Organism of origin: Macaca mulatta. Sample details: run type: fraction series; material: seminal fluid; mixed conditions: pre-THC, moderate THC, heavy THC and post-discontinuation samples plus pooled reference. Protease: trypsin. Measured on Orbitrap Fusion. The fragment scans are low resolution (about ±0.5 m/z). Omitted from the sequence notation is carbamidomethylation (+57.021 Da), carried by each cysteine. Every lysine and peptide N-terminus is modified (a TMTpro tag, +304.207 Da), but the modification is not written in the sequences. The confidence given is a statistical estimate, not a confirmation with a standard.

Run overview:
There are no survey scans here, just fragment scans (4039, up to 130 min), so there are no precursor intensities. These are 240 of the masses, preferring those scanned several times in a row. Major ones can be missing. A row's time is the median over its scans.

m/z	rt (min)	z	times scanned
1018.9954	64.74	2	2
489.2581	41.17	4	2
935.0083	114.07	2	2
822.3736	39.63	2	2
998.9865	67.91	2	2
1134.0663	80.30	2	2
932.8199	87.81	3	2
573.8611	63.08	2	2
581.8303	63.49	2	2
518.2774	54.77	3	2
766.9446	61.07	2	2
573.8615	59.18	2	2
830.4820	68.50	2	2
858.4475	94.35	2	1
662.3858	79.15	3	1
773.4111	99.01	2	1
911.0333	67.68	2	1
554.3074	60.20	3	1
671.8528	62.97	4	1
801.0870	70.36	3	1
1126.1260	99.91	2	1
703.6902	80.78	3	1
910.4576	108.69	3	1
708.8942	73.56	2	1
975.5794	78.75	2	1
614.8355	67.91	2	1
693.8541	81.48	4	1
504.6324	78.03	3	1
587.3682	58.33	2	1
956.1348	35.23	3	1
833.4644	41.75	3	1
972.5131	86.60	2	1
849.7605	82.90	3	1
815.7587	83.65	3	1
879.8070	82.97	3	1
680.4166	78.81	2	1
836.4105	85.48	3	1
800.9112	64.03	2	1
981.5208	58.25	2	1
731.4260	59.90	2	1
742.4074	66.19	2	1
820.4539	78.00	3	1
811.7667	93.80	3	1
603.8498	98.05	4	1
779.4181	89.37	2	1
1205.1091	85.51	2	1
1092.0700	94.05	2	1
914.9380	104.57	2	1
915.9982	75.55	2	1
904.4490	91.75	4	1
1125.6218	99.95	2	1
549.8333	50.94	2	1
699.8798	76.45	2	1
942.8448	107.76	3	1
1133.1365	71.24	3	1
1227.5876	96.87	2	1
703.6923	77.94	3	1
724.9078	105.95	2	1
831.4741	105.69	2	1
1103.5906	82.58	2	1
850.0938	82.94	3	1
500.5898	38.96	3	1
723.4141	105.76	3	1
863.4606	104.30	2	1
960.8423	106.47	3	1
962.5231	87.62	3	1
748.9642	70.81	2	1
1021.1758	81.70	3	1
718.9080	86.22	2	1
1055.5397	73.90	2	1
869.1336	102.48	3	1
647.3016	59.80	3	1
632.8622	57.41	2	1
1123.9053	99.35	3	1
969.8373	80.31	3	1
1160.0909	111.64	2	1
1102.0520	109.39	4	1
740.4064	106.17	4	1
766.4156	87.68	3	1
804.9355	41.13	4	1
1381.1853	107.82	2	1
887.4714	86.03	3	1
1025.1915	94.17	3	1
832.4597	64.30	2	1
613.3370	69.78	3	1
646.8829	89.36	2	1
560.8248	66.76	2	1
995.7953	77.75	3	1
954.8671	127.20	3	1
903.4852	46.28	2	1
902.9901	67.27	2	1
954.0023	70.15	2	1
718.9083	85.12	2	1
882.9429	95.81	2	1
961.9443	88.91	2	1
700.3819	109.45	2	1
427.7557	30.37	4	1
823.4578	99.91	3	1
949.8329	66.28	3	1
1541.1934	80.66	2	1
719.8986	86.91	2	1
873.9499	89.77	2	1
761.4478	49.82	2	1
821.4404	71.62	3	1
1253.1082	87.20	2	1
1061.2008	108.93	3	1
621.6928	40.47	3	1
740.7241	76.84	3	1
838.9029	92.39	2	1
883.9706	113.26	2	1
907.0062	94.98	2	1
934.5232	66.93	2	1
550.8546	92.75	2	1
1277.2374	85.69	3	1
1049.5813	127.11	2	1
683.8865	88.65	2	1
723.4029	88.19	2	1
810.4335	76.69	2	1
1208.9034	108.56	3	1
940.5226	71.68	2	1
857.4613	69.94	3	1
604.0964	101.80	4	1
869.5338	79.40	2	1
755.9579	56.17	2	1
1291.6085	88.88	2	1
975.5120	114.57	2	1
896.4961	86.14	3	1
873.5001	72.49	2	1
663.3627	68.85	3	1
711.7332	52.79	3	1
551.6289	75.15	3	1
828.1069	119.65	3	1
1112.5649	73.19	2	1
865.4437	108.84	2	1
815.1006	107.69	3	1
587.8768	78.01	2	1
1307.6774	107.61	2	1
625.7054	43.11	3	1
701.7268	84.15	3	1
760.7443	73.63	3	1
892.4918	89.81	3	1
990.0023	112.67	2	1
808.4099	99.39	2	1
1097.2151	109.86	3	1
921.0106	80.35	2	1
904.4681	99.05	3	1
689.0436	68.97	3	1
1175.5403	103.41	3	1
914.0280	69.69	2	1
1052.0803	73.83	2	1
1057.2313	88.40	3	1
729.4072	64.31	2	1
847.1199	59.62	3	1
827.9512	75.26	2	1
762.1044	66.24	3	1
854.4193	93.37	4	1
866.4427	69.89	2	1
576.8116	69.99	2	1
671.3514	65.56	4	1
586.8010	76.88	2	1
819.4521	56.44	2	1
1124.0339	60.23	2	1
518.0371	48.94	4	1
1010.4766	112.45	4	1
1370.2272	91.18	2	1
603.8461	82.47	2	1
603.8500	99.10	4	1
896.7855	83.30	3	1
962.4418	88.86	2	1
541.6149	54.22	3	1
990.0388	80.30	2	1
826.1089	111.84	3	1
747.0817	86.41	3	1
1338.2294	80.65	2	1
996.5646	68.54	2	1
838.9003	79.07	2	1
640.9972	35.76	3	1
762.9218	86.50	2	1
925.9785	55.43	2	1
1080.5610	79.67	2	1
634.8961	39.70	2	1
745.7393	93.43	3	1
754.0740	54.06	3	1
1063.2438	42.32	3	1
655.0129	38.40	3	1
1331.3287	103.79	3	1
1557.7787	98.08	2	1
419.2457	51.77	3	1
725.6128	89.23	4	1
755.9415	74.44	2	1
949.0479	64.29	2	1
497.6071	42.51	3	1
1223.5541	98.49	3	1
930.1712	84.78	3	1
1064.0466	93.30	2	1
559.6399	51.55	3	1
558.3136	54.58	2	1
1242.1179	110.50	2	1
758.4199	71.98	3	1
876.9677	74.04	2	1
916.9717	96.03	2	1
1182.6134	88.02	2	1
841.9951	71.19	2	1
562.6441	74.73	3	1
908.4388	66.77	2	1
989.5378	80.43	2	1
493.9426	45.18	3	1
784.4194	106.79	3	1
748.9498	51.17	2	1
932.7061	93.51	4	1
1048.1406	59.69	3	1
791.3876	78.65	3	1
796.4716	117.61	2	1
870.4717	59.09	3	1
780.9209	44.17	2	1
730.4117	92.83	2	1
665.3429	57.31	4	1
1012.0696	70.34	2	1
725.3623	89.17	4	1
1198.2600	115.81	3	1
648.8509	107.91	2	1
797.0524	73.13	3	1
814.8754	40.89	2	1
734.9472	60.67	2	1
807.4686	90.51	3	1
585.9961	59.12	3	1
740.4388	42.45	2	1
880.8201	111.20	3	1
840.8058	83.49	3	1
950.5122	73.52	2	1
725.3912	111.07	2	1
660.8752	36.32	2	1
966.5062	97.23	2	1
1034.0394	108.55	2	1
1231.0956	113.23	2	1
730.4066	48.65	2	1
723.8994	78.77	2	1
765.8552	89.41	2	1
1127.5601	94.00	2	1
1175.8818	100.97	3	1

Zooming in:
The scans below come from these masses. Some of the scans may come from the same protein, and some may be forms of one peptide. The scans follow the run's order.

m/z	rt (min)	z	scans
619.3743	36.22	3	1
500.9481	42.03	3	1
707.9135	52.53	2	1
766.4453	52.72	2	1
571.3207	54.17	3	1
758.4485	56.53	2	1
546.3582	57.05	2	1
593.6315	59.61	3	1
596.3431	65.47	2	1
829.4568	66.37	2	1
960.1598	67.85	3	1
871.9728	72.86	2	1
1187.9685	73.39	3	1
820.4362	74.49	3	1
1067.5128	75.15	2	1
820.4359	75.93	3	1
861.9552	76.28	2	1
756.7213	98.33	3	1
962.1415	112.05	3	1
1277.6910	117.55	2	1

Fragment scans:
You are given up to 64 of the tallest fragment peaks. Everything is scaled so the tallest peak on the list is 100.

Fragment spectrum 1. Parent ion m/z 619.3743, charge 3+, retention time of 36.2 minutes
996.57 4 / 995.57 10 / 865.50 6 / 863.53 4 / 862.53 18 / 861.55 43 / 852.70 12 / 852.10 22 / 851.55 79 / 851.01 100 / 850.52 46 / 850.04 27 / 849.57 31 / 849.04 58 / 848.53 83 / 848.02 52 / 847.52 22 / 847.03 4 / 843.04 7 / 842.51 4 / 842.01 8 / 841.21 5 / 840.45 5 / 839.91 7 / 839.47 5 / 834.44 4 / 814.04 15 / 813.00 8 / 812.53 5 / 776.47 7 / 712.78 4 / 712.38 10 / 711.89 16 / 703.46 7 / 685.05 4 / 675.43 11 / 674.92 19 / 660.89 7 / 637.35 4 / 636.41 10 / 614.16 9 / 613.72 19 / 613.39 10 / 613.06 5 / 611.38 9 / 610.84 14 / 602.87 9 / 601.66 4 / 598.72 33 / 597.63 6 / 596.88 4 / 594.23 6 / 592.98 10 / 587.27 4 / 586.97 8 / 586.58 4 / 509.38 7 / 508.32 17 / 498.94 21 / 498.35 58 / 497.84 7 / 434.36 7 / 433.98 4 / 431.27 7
Rank 1: EKEPQQGK
Reliability: almost certain
Close rivals: nothing close
From: CKLF like MARVEL transmembrane domain containing 2 (CMTM2, F6RFF0)
Explained peaks: y2 +GK 508.32; y3 +Q 636.41; y5 +PQ 861.55; y5++ 431.27; y7++ +KE 711.89; b3 +EKE 995.57; b3++ 498.35; b5++ +PQ 610.84; b6++ +Q 674.92; b2-H2O 848.53; parent-H2O+++ 613.72; y2 isotope 509.38; y3 isotope 637.35; y5 isotope 862.53; b3 isotope 996.57

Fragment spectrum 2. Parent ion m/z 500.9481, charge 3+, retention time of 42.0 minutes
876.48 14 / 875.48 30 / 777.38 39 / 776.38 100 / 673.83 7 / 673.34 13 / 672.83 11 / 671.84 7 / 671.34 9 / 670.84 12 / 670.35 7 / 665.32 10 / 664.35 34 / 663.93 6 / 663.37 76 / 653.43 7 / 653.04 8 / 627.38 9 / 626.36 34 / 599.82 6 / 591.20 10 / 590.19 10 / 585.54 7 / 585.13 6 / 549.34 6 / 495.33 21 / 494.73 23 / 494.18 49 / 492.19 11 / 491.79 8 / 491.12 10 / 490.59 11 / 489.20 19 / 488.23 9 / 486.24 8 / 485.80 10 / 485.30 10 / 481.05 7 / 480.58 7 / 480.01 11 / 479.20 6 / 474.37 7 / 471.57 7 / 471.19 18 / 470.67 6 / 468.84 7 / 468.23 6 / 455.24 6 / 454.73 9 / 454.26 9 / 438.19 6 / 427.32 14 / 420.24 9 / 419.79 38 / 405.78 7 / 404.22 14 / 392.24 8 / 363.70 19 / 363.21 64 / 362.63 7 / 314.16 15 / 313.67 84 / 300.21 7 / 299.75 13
Rank 1: SPHVLCVTQR
Reliability: almost certain
Close rivals: nothing close
From: Zona pellucida binding protein (ZPBP, A0A5F7Z7R6)
Explained peaks: y3 +TQR 404.22; y5 +CV 663.37; y6 +L 776.38; y7 +V 875.48; y7++ 438.19; b1 +S 392.24; b2 +P 489.20; b3 +H 626.36; b3++ 313.67; b4++ +V 363.21; b5++ +L 419.79; b7++ +CV 549.34; b8++ +T 599.82; b9++ +Q 663.93; y4-H2O 485.30; b3 isotope 627.38; y6 isotope 777.38; y7 isotope 876.48

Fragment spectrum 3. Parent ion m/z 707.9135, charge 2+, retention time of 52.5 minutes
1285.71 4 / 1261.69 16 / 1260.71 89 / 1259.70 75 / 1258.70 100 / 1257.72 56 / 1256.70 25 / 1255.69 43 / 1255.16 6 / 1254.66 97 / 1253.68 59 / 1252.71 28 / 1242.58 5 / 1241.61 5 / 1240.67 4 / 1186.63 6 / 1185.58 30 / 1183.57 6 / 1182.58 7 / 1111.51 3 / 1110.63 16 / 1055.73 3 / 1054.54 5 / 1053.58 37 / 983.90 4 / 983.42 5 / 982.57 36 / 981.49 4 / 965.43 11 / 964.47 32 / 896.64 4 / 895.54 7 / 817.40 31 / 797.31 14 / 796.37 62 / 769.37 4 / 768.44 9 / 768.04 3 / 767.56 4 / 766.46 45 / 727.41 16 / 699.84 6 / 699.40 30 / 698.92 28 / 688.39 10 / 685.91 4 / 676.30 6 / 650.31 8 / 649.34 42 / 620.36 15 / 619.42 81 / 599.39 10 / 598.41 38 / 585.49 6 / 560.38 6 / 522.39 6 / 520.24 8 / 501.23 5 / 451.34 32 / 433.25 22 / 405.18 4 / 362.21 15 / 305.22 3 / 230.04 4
Rank 1: QSEFPAK
Reliability: almost certain
Close rivals: nothing close
From: Apolipoprotein C-I, basic form (APOC1B, H9FNA4)
Explained peaks: y1 +K 451.34; y2 +A 522.39; y3 +P 619.42; y4 +F 766.46; y5 +E 895.54; y6 +S 982.57; b1 +Q 433.25; b2 +S 520.24; b3 +E 649.34; b4 +F 796.37; b6 +PA 964.47; a1 405.18; a4 768.44; parent-H2O++ 698.92; y3 isotope 620.36; b3 isotope 650.31; y4 isotope 767.56; b4 isotope 797.31; y5 isotope 896.64; b6 isotope 965.43; y6 isotope 983.42

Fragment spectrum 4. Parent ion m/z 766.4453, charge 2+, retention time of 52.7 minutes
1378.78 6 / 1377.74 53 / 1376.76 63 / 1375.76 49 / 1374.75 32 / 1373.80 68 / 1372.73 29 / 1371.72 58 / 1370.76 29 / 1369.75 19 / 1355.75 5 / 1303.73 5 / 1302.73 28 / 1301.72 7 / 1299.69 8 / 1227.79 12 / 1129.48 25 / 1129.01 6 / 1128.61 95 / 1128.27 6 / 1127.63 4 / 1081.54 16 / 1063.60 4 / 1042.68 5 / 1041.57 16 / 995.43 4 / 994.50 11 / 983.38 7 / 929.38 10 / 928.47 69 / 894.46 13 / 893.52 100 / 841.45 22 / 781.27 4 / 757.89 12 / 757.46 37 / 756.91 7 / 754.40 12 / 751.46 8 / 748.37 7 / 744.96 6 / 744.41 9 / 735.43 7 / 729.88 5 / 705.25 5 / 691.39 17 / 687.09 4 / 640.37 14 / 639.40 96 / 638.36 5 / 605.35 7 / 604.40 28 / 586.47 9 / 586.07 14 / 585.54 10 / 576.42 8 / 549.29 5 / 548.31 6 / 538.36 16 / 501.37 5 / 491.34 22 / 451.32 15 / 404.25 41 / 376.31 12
Rank 1: VSLSGM[Oxidation]WK
Reliability: almost certain
Close rivals: nothing close
From: Homer protein homolog 1 (HOMER1, F7HNK9)
Explained peaks: y1 +K 451.32; y4 +GM[Oxidation]W 841.45; y5 +S 928.47; y6 +L 1041.57; y7 +S 1128.61; b1 +V 404.25; b2 +S 491.34; b3 +L 604.40; b4 +S 691.39; b5 +G 748.37; b7 +M[Oxidation]W 1081.54; b7-H2O 1063.60; a1 376.31; a3 576.42; parent-H2O++ 757.46; b3 isotope 605.35; y5 isotope 929.38; y6 isotope 1042.68

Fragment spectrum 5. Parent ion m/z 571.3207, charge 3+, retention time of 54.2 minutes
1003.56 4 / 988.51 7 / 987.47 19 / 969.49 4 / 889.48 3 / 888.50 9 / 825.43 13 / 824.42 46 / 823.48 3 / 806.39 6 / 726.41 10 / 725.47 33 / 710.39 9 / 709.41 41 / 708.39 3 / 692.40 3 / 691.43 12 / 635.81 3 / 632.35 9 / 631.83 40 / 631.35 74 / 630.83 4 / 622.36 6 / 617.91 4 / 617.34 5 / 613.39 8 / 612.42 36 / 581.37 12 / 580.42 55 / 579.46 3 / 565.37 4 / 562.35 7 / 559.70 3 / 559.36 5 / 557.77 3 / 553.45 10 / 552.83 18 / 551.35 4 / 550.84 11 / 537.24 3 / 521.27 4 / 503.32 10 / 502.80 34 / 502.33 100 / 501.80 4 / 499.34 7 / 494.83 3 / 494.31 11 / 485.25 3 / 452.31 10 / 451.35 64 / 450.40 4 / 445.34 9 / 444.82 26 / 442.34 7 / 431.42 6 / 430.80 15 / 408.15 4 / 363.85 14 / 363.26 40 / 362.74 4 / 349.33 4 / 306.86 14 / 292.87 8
Rank 1: HGILYDEEK
Reliability: almost certain
Close rivals: nothing close
From: Sushi domain-containing protein (EGK_01828, G7MF05)
Explained peaks: y1 +K 451.35; y2 +E 580.42; y3 +E 709.41; y4 +D 824.42; y5 +Y 987.47; y5++ 494.31; y6++ +L 550.84; y8++ +GI 635.81; b1 +H 442.34; b2 +G 499.34; b3 +I 612.42; b3++ 306.86; b4 +L 725.47; b4++ 363.26; b5 +Y 888.50; b5++ 444.82; b6 +D 1003.56; b6++ 502.33; b8++ +EE 631.35; y2-H2O 562.35; y3-H2O 691.43; y4-H2O 806.39; y5-H2O 969.49; y1 isotope 452.31; y2 isotope 581.37; b3 isotope 613.39; y3 isotope 710.39; b4 isotope 726.41; y4 isotope 825.43; b5 isotope 889.48; y5 isotope 988.51

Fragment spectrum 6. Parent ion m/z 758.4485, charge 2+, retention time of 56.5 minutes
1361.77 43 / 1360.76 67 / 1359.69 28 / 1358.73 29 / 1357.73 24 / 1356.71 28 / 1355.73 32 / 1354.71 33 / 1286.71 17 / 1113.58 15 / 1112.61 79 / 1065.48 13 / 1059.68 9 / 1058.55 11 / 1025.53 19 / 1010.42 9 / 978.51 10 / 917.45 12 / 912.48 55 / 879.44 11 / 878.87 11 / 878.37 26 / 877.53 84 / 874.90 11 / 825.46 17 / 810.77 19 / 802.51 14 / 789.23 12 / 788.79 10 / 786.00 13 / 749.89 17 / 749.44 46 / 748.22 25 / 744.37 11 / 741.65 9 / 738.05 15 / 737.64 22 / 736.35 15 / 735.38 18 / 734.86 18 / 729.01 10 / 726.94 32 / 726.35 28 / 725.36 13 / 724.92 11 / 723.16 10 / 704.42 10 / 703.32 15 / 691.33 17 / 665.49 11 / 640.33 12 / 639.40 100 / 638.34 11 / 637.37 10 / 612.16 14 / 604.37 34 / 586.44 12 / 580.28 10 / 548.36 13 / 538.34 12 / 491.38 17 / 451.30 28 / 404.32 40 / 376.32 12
Relative to scan 4, the neutral mass is about 15.99 Da lighter. Shared peaks include that scan's b1, b2, b3, b4 and y1. Shifted by that mass: scan 4's b7 to 1065.48, y4 to 825.46, y5 to 912.48, y6 to 1025.53, y7 to 1112.61.
Rank 1: VSLSGMWK
Reliability: almost certain
Close rivals: nothing close
From: Homer protein homolog 1 (HOMER1, F7HNK9)
Explained peaks: y1 +K 451.30; y2 +W 637.37; y4 +GM 825.46; y5 +S 912.48; y6 +L 1025.53; y7 +S 1112.61; b1 +V 404.32; b2 +S 491.38; b3 +L 604.37; b4 +S 691.33; b7 +GMW 1065.48; b3-H2O 586.44; a1 376.32; parent-H2O++ 749.44; y7 isotope 1113.58

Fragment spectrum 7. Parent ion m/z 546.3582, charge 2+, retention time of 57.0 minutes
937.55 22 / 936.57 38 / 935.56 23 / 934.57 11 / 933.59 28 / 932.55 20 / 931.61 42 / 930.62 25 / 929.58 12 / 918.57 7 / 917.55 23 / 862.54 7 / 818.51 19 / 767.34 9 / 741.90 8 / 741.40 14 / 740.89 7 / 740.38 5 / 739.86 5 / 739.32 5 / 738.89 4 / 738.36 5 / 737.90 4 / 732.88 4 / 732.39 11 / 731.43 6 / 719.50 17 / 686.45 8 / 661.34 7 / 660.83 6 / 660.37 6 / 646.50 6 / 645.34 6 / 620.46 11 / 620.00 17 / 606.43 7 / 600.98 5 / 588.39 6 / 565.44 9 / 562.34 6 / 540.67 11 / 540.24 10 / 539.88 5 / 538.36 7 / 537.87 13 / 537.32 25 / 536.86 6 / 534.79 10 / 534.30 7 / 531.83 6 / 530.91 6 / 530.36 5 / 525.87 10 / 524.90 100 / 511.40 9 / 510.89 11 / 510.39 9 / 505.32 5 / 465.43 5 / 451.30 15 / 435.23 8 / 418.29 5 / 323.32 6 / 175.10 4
Rank 1: TVTIVVR
Reliability: highly likely
Close rivals: nothing close
From: T-complex protein 1 subunit delta (CCT4, A0A5F7ZBU8)
Explained peaks: y1 +R 175.10; y6 686.45; b2 +TV 505.32; b3 +T 606.43; b4 +I 719.50; b5 +V 818.51; b6 +V 917.55; b3-H2O 588.39; parent-H2O++ 537.32; b6 isotope 918.57

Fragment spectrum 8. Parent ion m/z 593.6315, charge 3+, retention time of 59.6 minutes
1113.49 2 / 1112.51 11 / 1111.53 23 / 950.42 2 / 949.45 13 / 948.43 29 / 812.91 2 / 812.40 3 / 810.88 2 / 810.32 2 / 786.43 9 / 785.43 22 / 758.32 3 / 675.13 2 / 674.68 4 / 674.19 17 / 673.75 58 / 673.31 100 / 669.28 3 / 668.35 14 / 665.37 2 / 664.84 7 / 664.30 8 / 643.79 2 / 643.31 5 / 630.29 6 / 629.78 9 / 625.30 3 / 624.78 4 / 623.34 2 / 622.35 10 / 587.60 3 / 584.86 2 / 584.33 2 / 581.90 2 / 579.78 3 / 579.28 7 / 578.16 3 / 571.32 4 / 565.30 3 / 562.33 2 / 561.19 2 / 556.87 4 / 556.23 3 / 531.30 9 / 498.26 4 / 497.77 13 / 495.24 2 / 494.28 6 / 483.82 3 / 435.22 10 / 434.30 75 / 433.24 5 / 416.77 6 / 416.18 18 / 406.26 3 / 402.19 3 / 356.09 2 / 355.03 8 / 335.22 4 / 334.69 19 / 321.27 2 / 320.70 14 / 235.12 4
Rank 1: EPHYYYQFTAR
Reliability: almost certain
Close rivals: nothing close
From: Zona pellucida binding protein (ZPBP, A0A5F7Z7R6)
Explained peaks: y4 494.28; y5 +Q 622.35; y6 +Y 785.43; y7 +Y 948.43; y8 +Y 1111.53; y8++ 556.23; y9++ +H 624.78; y10++ +P 673.31; b1 +E 434.30; b2 +P 531.30; b3 +H 668.35; b3++ 334.69; b4++ +Y 416.18; b5++ +Y 497.77; b6++ +Y 579.28; b7++ +Q 643.31; y10-H2O++ 664.30; a1 406.26; b1 isotope 435.22; y4 isotope 495.24; y5 isotope 623.34; b3 isotope 669.28; y6 isotope 786.43; y7 isotope 949.45; y8 isotope 1112.51

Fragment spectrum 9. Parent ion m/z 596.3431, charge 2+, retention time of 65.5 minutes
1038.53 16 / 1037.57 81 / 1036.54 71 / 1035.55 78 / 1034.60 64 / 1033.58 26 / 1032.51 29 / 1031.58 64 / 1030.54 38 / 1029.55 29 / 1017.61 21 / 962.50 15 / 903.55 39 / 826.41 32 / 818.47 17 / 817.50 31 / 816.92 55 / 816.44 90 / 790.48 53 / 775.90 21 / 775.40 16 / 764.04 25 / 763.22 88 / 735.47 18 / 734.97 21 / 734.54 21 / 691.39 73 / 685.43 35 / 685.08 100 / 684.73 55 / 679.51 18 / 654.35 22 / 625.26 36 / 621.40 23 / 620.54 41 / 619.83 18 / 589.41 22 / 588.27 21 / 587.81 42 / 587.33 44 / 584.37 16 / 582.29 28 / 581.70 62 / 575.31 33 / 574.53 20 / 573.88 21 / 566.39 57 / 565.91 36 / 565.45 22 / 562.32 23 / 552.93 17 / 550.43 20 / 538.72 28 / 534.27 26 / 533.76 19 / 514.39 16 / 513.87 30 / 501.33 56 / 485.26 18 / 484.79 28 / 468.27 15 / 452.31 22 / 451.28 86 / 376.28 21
Rank 1: AWEVINR
Reliability: almost certain
Close rivals: nothing close
From: Apolipoprotein C-I, basic form (APOC1B, H9FNA4)
Explained peaks: y4 501.33; y6 +WE 816.44; b1 +A 376.28; b2 +W 562.32; b3 +E 691.39; b4 +V 790.48; b5 +I 903.55; b6 +N 1017.61; a2 534.27; parent-H2O++ 587.33

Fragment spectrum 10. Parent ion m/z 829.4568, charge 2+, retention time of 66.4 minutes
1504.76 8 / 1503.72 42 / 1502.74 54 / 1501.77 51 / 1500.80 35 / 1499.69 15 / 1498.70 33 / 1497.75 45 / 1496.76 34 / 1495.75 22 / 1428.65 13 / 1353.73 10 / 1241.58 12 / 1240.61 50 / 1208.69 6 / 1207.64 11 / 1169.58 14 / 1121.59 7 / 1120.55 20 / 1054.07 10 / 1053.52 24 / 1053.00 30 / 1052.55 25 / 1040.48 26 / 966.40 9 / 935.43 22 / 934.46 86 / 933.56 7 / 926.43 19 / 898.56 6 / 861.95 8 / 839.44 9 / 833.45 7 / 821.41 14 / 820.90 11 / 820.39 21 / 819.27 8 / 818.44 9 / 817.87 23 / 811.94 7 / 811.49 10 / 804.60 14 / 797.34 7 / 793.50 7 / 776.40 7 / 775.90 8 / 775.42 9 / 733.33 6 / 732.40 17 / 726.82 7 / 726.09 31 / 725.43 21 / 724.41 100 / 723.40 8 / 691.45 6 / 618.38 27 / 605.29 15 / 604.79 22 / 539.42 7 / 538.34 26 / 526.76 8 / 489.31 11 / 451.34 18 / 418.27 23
Rank 1: LAENSDWSK
Reliability: almost certain
Close rivals: nothing close
From: Adhesion G-protein coupled receptor G2 (EGK_20311, A0A8J8Y8Z3)
Explained peaks: y1 +K 451.34; y2 +S 538.34; y3 +W 724.41; y4 +D 839.44; y5 +S 926.43; y6 +N 1040.48; y7 +E 1169.58; y8 +A 1240.61; b1 +L 418.27; b2 +A 489.31; b3 +E 618.38; b4 +N 732.40; b6 +SD 934.46; b7 +W 1120.55; b8 +S 1207.64; parent-H2O++ 820.39; y2 isotope 539.42; y3 isotope 725.43; b4 isotope 733.33; b6 isotope 935.43; b7 isotope 1121.59; b8 isotope 1208.69; y8 isotope 1241.58

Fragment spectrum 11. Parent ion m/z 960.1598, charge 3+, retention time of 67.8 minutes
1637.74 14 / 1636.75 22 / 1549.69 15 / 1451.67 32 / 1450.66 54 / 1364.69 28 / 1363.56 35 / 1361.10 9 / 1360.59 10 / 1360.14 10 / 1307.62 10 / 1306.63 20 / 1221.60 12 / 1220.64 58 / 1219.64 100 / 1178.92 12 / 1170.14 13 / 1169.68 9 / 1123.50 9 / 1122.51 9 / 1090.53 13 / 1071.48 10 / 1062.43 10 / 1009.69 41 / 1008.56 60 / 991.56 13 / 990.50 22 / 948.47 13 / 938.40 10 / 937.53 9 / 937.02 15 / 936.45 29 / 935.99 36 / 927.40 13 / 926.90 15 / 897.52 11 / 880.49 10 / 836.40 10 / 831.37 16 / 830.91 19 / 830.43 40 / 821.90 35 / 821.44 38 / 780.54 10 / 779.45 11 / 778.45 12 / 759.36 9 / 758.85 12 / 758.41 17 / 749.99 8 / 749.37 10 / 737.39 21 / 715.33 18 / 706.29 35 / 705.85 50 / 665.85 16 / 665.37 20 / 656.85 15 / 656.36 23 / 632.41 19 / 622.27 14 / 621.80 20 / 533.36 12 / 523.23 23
Rank 1: EVVFTQPHSVSGSPGQTVTISCTR
Reliability: almost certain
Close rivals: nothing close
From: Anti-quaternary epitope monoclonal antibody light chain (F1D891)
Explained peaks: y4 523.23; y6 +TI 737.39; y7 +V 836.40; y10 +GQT 1122.51; y11 +P 1219.64; y12 +S 1306.63; y13 +G 1363.56; y14 +S 1450.66; y15 +V 1549.69; y16 +S 1636.75; y18++ +PH 935.99; b2 +EV 533.36; b3 +V 632.41; b5 +FT 880.49; b6 +Q 1008.56; b8++ +PH 621.80; b9++ +S 665.37; b11++ +VS 758.41; b13++ +GS 830.43; b18++ 1071.48; b20++ +TI 1178.92; b13-H2O++ 821.44; b20-H2O++ 1169.68; b6 isotope 1009.69; y11 isotope 1220.64; y12 isotope 1307.62; y13 isotope 1364.69; y14 isotope 1451.67; y16 isotope 1637.74

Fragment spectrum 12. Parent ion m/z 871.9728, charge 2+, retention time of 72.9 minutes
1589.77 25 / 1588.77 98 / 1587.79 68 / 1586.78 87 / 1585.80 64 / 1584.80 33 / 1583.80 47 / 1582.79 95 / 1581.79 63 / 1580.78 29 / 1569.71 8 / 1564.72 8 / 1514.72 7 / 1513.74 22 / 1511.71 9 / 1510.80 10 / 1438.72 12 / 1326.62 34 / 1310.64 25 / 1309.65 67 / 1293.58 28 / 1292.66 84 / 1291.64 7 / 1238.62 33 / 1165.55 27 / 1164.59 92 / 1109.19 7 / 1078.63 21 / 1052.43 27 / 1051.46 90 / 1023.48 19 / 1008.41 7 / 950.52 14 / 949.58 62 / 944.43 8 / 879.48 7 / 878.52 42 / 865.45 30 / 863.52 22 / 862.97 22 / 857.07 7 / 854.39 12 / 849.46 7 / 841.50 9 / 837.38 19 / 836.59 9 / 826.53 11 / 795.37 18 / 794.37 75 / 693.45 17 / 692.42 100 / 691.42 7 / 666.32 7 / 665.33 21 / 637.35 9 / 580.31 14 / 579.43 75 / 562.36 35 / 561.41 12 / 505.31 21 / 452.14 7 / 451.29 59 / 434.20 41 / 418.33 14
Rank 1: EACEAWLQK
Reliability: almost certain
Close rivals: nothing close
From: Complement C1r subcomponent-like protein (C1RL, H9EXP2)
Explained peaks: y1 +K 451.29; y2 +Q 579.43; y3 +L 692.42; y4 +W 878.52; y5 +A 949.58; y6 +E 1078.63; y7 +C 1238.62; y8 +A 1309.65; b1 +E 434.20; b2 +A 505.31; b3 +C 665.33; b4 +E 794.37; b5 +A 865.45; b6 +W 1051.46; b7 +L 1164.59; b8 +Q 1292.66; y2-H2O 561.41; y2-NH3 562.36; y8-H2O 1291.64; a3 637.35; a5 837.38; a6 1023.48; parent-H2O++ 862.97; y1 isotope 452.14; y2 isotope 580.31; b3 isotope 666.32; y3 isotope 693.45; b4 isotope 795.37; y4 isotope 879.48; y5 isotope 950.52; b6 isotope 1052.43; b7 isotope 1165.55; b8 isotope 1293.58; y8 isotope 1310.64

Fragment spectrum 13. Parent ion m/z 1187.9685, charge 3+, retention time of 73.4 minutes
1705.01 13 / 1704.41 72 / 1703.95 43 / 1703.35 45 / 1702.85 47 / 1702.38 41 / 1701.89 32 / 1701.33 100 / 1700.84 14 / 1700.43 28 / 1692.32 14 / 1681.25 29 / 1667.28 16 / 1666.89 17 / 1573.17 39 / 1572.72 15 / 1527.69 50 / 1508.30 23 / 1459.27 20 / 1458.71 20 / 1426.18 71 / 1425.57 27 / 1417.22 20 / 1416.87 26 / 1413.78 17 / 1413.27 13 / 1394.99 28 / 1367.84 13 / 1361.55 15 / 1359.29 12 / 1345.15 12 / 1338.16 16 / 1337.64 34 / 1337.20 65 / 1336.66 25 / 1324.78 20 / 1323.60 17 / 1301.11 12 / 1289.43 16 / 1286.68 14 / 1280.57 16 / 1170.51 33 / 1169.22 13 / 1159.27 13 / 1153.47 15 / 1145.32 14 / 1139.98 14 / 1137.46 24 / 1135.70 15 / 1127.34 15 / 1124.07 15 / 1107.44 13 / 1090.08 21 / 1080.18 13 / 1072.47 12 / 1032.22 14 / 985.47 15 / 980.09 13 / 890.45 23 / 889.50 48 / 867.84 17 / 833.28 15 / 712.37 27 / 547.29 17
Rank 1: IEVQDTSGGTTALRPSASTQ[Deamidated]ALSSSVSSSK
Reliability: less likely
Close rivals: IEVQDTSGGTTALRPSASTQALSSSVSSSK isolated at M+1 (less likely); IEVQ[Deamidated]DTSGGTTALRPSASTQALSSSVSSSK (less likely)
From: DNA damage-binding protein 1 (DDB1, A0A5F7ZYG0), if the peptide is right
Explained peaks, assuming the first: y4 712.37; y7 +SSV 985.47; y8 +S 1072.47; y20++ 1135.70; y24++ 1286.68; y25++ +T 1337.20; y26++ +D 1394.99; y27++ +Q 1458.71; y28++ +V 1508.30; y29++ +E 1573.17; b2 +IE 547.29; b5 +VQD 889.50; b20++ 1153.47; b23++ +ALS 1289.43; b26++ +SSV 1426.18; b19-H2O++ 1080.18; b26-H2O++ 1416.87; b5 isotope 890.45

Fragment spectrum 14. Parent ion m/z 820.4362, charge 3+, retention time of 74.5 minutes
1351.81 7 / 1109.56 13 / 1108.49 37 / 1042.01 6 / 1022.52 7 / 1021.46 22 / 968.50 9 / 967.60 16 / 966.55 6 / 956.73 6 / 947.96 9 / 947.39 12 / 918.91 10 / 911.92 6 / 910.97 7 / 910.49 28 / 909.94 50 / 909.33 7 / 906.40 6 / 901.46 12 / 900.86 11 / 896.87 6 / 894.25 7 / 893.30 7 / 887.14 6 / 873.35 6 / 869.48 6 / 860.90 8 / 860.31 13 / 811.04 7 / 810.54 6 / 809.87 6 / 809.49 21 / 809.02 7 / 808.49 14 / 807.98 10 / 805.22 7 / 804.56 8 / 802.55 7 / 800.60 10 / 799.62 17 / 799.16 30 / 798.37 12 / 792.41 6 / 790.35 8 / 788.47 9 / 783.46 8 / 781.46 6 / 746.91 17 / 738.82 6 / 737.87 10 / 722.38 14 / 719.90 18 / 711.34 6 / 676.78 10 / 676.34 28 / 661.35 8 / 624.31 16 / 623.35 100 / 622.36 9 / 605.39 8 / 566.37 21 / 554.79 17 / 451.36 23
Rank 1: DIQMTQSPSSLSASVGDK
Reliability: almost certain
Close rivals: nothing close
From: IGKV1-18*01 (IGKV1-18, A0AA48SG75)
Explained peaks: y1 +K 451.36; y2 +D 566.37; y3 +G 623.35; y4 +V 722.38; y5 +S 809.49; y7 +SA 967.60; y11 1351.81; y11++ 676.34; y12++ +S 719.90; b3 +DIQ 661.35; b6 +MTQ 1021.46; b7 +S 1108.49; b7++ 554.79; b11++ 746.91; b12++ +S 790.35; b14++ +AS 869.48; b15++ +V 918.91; b16++ +G 947.39; y3-H2O 605.39; b11-H2O++ 737.87; b12-H2O++ 781.46; b15-H2O++ 909.94; y3 isotope 624.31; y7 isotope 968.50; b6 isotope 1022.52; b7 isotope 1109.56

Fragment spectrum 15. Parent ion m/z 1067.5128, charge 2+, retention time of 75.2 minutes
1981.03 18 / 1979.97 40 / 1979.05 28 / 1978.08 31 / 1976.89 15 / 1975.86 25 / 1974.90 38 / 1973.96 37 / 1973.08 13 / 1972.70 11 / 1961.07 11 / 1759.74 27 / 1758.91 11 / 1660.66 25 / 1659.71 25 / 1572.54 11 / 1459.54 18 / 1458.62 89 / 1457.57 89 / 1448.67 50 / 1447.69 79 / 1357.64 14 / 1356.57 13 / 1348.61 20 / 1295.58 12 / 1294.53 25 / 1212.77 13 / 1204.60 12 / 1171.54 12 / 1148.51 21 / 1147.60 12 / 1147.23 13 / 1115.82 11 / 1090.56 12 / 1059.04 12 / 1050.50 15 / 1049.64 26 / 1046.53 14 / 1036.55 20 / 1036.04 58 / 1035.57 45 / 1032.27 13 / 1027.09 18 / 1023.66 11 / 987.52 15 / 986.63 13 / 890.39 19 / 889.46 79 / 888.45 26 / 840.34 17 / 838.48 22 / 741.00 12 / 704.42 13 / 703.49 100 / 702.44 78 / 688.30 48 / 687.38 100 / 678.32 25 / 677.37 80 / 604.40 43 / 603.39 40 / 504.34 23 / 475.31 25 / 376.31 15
Rank 1: AVSDYFGGSCVPGAGETR
Reliability: almost certain
Close rivals: nothing close
From: Melanotransferrin (MELTF, F6VPZ9)
Explained peaks: y7 687.38; y11 1090.56; y12 +G 1147.60; y13 +F 1294.53; y14 +Y 1457.57; y15 +D 1572.54; y16 +S 1659.71; y17 +V 1758.91; b1 +A 376.31; b2 +V 475.31; b4 +SD 677.37; b5 +Y 840.34; b6 +F 987.52; b10 1348.61; b11 +V 1447.69; b4 isotope 678.32; y7 isotope 688.30; y13 isotope 1295.58; b11 isotope 1448.67; y14 isotope 1458.62; y16 isotope 1660.66

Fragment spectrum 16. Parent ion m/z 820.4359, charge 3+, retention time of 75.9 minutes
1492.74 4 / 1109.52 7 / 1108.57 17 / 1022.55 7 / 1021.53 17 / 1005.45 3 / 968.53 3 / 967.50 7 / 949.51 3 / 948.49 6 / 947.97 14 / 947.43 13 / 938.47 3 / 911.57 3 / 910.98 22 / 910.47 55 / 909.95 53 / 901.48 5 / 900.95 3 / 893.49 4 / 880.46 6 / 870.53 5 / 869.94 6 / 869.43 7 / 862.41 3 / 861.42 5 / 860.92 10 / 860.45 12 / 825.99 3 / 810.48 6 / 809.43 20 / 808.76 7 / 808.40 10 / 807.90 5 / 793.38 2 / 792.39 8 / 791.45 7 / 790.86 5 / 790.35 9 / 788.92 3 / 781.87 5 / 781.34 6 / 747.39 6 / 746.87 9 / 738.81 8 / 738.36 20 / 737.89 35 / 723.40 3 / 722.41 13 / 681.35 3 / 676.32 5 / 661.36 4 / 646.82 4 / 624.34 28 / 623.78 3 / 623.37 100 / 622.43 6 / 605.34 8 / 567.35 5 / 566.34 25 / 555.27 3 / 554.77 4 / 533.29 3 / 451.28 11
The same precursor as scan 14. The peaks in common include scan 14's b14++, y1, y2, y3, y4, y5, y7 and y11++.
Rank 1: DIQMTQSPSSLSASVGDK
Reliability: almost certain
Close rivals: nothing close
From: IGKV1-18*01 (IGKV1-18, A0AA48SG75)
Explained peaks: y1 +K 451.28; y2 +D 566.34; y3 +G 623.37; y4 +V 722.41; y5 +S 809.43; y6 +A 880.46; y7 +S 967.50; y11++ 676.32; b2 +DI 533.29; b3 +Q 661.36; b4 +M 792.39; b5 +T 893.49; b6 +Q 1021.53; b7 +S 1108.57; b9++ +PS 646.82; b11 +SL 1492.74; b11++ 746.87; b12++ +S 790.35; b14++ +AS 869.43; b16++ +VG 947.97; y3-H2O 605.34; b10-H2O++ 681.35; b11-H2O++ 737.89; b12-H2O++ 781.34; b14-H2O++ 860.45; b15-H2O++ 909.95; b16-H2O++ 938.47; y2 isotope 567.35; y4 isotope 723.40; b4 isotope 793.38; y5 isotope 810.48; y7 isotope 968.53; b6 isotope 1022.55; b7 isotope 1109.52

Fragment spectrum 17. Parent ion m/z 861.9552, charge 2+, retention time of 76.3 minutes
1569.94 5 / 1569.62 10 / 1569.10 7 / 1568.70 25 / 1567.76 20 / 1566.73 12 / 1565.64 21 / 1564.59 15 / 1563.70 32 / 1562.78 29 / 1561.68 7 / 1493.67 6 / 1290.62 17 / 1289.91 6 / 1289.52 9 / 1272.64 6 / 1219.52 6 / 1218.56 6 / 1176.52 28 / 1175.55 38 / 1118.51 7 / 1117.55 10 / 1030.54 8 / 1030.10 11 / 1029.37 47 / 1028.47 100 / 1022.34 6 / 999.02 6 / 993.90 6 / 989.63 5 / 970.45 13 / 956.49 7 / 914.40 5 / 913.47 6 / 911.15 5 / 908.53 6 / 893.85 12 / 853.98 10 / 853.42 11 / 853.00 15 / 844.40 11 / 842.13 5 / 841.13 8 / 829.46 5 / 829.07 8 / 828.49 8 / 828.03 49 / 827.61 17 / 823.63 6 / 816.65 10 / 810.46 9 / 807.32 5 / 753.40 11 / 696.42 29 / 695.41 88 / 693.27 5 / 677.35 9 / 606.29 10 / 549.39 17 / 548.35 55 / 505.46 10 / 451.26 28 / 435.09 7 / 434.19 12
Rank 1: EATFCDFPK
Reliability: almost certain
Close rivals: nothing close
From: Sushi domain-containing protein (EGK_01828, G7MF05)
Explained peaks: y1 +K 451.26; y2 +P 548.35; y3 +F 695.41; y4 +D 810.46; y5 +C 970.45; y6 +F 1117.55; y7 +T 1218.56; y8 +A 1289.52; b1 +E 434.19; b2 +A 505.46; b3 +T 606.29; b4 +F 753.40; b5 +C 913.47; b6 +D 1028.47; b7 +F 1175.55; y3-H2O 677.35; parent-H2O++ 853.00; y2 isotope 549.39; y3 isotope 696.42; b6 isotope 1029.37; y6 isotope 1118.51; b7 isotope 1176.52

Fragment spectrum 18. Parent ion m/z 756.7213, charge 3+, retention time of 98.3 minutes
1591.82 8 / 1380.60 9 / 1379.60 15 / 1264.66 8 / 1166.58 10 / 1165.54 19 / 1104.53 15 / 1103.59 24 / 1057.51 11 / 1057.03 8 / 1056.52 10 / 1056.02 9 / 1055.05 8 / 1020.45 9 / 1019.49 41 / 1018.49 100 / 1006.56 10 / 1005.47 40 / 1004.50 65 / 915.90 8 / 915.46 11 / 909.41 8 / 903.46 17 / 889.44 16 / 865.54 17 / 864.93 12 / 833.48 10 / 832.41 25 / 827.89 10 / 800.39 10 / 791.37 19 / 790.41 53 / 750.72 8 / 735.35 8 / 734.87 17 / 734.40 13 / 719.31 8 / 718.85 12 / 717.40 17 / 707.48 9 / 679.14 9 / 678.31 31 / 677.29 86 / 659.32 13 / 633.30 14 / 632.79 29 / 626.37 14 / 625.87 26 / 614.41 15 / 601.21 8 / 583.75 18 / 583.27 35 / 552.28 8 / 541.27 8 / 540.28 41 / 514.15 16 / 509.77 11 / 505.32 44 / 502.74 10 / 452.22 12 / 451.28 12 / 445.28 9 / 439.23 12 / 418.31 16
Rank 1: LSPDDADFVDVLHTYTR
Reliability: almost certain
Close rivals: nothing close
From: Endothelial lipase (LIPG, F6QUF1)
Explained peaks: y3 +YTR 439.23; y4 +T 540.28; y5 +H 677.29; y6 +L 790.41; y7 +V 889.44; y7++ 445.28; y8 +D 1004.50; y8++ 502.74; y9 +V 1103.59; y9++ 552.28; y10++ +F 625.87; y12++ +AD 718.85; b1 +L 418.31; b2 +S 505.32; b4 +PD 717.40; b5 +D 832.41; b6 +A 903.46; b7 +D 1018.49; b8 +F 1165.54; b8++ 583.27; b9 +V 1264.66; b9++ 632.79; b10 +D 1379.60; b12 +VL 1591.82; b13++ +H 864.93; b14++ +T 915.46; y5-H2O 659.32; parent-H2O+++ 750.72; y4 isotope 541.27; y5 isotope 678.31; y6 isotope 791.37; b5 isotope 833.48; y8 isotope 1005.47; b7 isotope 1019.49; y9 isotope 1104.53; b8 isotope 1166.58; b10 isotope 1380.60

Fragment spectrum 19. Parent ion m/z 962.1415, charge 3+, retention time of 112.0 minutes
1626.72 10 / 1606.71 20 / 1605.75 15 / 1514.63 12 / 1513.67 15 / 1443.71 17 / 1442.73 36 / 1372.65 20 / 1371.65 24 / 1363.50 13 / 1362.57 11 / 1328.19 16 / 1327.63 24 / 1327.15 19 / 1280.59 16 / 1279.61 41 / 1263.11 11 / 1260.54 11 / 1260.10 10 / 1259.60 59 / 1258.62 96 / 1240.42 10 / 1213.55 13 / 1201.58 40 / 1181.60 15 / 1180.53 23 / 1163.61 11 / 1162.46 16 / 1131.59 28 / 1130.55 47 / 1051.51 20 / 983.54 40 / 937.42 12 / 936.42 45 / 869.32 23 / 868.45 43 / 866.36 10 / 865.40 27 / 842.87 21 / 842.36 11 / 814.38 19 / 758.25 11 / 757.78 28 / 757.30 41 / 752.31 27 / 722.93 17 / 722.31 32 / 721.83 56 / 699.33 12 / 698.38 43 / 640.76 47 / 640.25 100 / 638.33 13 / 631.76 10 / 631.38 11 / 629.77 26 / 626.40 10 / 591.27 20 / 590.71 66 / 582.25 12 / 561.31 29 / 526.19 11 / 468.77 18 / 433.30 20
Rank 1: MSDNLADEVYALGAFDGLHTVEGR
Reliability: almost certain
Close rivals: nothing close
From: Pantetheinase (EGK_15340, G7MQC4)
Explained peaks: y5 561.31; y6 +H 698.38; y8 +GL 868.45; y9 +D 983.54; y10 +F 1130.55; y11 +A 1201.58; y12 +G 1258.62; y12++ 629.77; y13 +L 1371.65; y14 +A 1442.73; y14++ 721.83; y15 +Y 1605.75; b3 +MSD 638.33; b4 +N 752.31; b5 +L 865.40; b6 +A 936.42; b7 +D 1051.51; b8 +E 1180.53; b9 +V 1279.61; b11 +YA 1513.67; b12 +L 1626.72; b12++ 814.38; b13++ +G 842.87; b20++ 1213.55; b21++ +V 1263.11; b22++ +E 1327.63; b19++ or b8-H2O 1162.46; y6 isotope 699.33; b5 isotope 866.36; y8 isotope 869.32; b6 isotope 937.42; y10 isotope 1131.59; y12 isotope 1259.60; b9 isotope 1280.59; y13 isotope 1372.65; y14 isotope 1443.71; b11 isotope 1514.63

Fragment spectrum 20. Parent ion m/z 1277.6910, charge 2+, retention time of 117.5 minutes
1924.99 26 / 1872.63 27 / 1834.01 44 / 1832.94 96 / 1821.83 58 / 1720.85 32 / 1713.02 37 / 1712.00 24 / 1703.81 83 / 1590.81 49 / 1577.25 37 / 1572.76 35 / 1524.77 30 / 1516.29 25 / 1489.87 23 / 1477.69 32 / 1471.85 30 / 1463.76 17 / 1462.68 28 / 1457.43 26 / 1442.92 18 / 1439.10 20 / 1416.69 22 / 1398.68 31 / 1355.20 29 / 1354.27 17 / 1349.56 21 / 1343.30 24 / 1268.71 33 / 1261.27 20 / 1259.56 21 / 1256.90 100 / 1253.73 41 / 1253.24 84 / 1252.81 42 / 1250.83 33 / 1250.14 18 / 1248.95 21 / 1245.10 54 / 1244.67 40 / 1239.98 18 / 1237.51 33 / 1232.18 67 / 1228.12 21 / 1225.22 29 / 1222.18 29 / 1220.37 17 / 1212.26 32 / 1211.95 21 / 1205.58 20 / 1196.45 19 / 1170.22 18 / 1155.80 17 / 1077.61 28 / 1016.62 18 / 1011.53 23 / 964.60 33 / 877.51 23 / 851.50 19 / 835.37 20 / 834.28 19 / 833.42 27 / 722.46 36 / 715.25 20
Rank 1: LPDNVTFEEGALIEPLSVGIH
Reliability: highly likely
Close rivals: nothing close
From: Sorbitol dehydrogenase (SORD, F6XVN0)
Explained peaks: y7 722.46; y8 +E 851.50; y9 +I 964.60; y10 +L 1077.61; y12 +GA 1205.58; y14 +EE 1463.76; y16 +TF 1712.00; y18 +NV 1924.99; b9 1349.56; b11 +GA 1477.69; b12 +L 1590.81; b13 +I 1703.81; b14 +E 1832.94; y8-H2O 833.42; y19-H2O++ 1011.53; b12-H2O 1572.76; parent-H2O++ 1268.71; y8-H2O isotope 834.28; b14 isotope 1834.01

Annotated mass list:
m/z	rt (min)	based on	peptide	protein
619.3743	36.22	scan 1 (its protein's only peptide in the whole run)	EKEPQQGK	CMTM2 (rests on one peptide)
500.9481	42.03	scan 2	SPHVLCVTQR	ZPBP
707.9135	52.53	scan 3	QSEFPAK	APOC1B
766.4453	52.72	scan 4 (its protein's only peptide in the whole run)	VSLSGM[Oxidation]WK	HOMER1 (rests on one peptide)
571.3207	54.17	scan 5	HGILYDEEK	Sushi domain-containing protein (G7MF05)
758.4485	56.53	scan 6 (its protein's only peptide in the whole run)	VSLSGMWK	HOMER1 (rests on one peptide)
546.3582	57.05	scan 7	TVTIVVR	CCT4
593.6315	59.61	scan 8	EPHYYYQFTAR	ZPBP
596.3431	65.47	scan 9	AWEVINR	APOC1B
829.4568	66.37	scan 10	LAENSDWSK	Adhesion G-protein coupled receptor G2 (A0A8J8Y8Z3)
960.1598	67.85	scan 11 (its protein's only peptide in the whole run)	EVVFTQPHSVSGSPGQTVTISCTR	Anti-quaternary epitope monoclonal antibody light chain (F1D891) (rests on one peptide)
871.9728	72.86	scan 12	EACEAWLQK	C1RL
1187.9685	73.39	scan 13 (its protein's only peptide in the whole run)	IEVQDTSGGTTALRPSASTQ[Deamidated]ALSSSVSSSK (only a guess)	DDB1, if the peptide is right (rests on one peptide)
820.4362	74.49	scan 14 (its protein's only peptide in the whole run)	DIQMTQSPSSLSASVGDK	IGKV1-18 (rests on one peptide)
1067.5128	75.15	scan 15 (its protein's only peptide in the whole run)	AVSDYFGGSCVPGAGETR	MELTF (rests on one peptide)
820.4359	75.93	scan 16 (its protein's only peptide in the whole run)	DIQMTQSPSSLSASVGDK	IGKV1-18 (rests on one peptide)
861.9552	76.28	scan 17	EATFCDFPK	Sushi domain-containing protein (G7MF05)
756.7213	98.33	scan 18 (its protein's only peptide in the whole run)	LSPDDADFVDVLHTYTR	LIPG (rests on one peptide)
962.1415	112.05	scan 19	MSDNLADEVYALGAFDGLHTVEGR	Pantetheinase (G7MQC4)
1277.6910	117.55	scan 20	LPDNVTFEEGALIEPLSVGIH	SORD

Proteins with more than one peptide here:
- Scans 2 and 8: 2 peptides of Zona pellucida binding protein (ZPBP, A0A5F7Z7R6). These scans cover residues 80-89 and 166-176 of its 370 residues.
- Scans 3 and 9: 2 peptides of Apolipoprotein C-I, basic form (APOC1B, H9FNA4). These scans cover residues 48-54 and 57-63 of its 83 residues.
- Scans 5 and 17: 2 peptides of Sushi domain-containing protein (EGK_01828, G7MF05). These scans cover residues 19-27 and 30-38 of its 270 residues.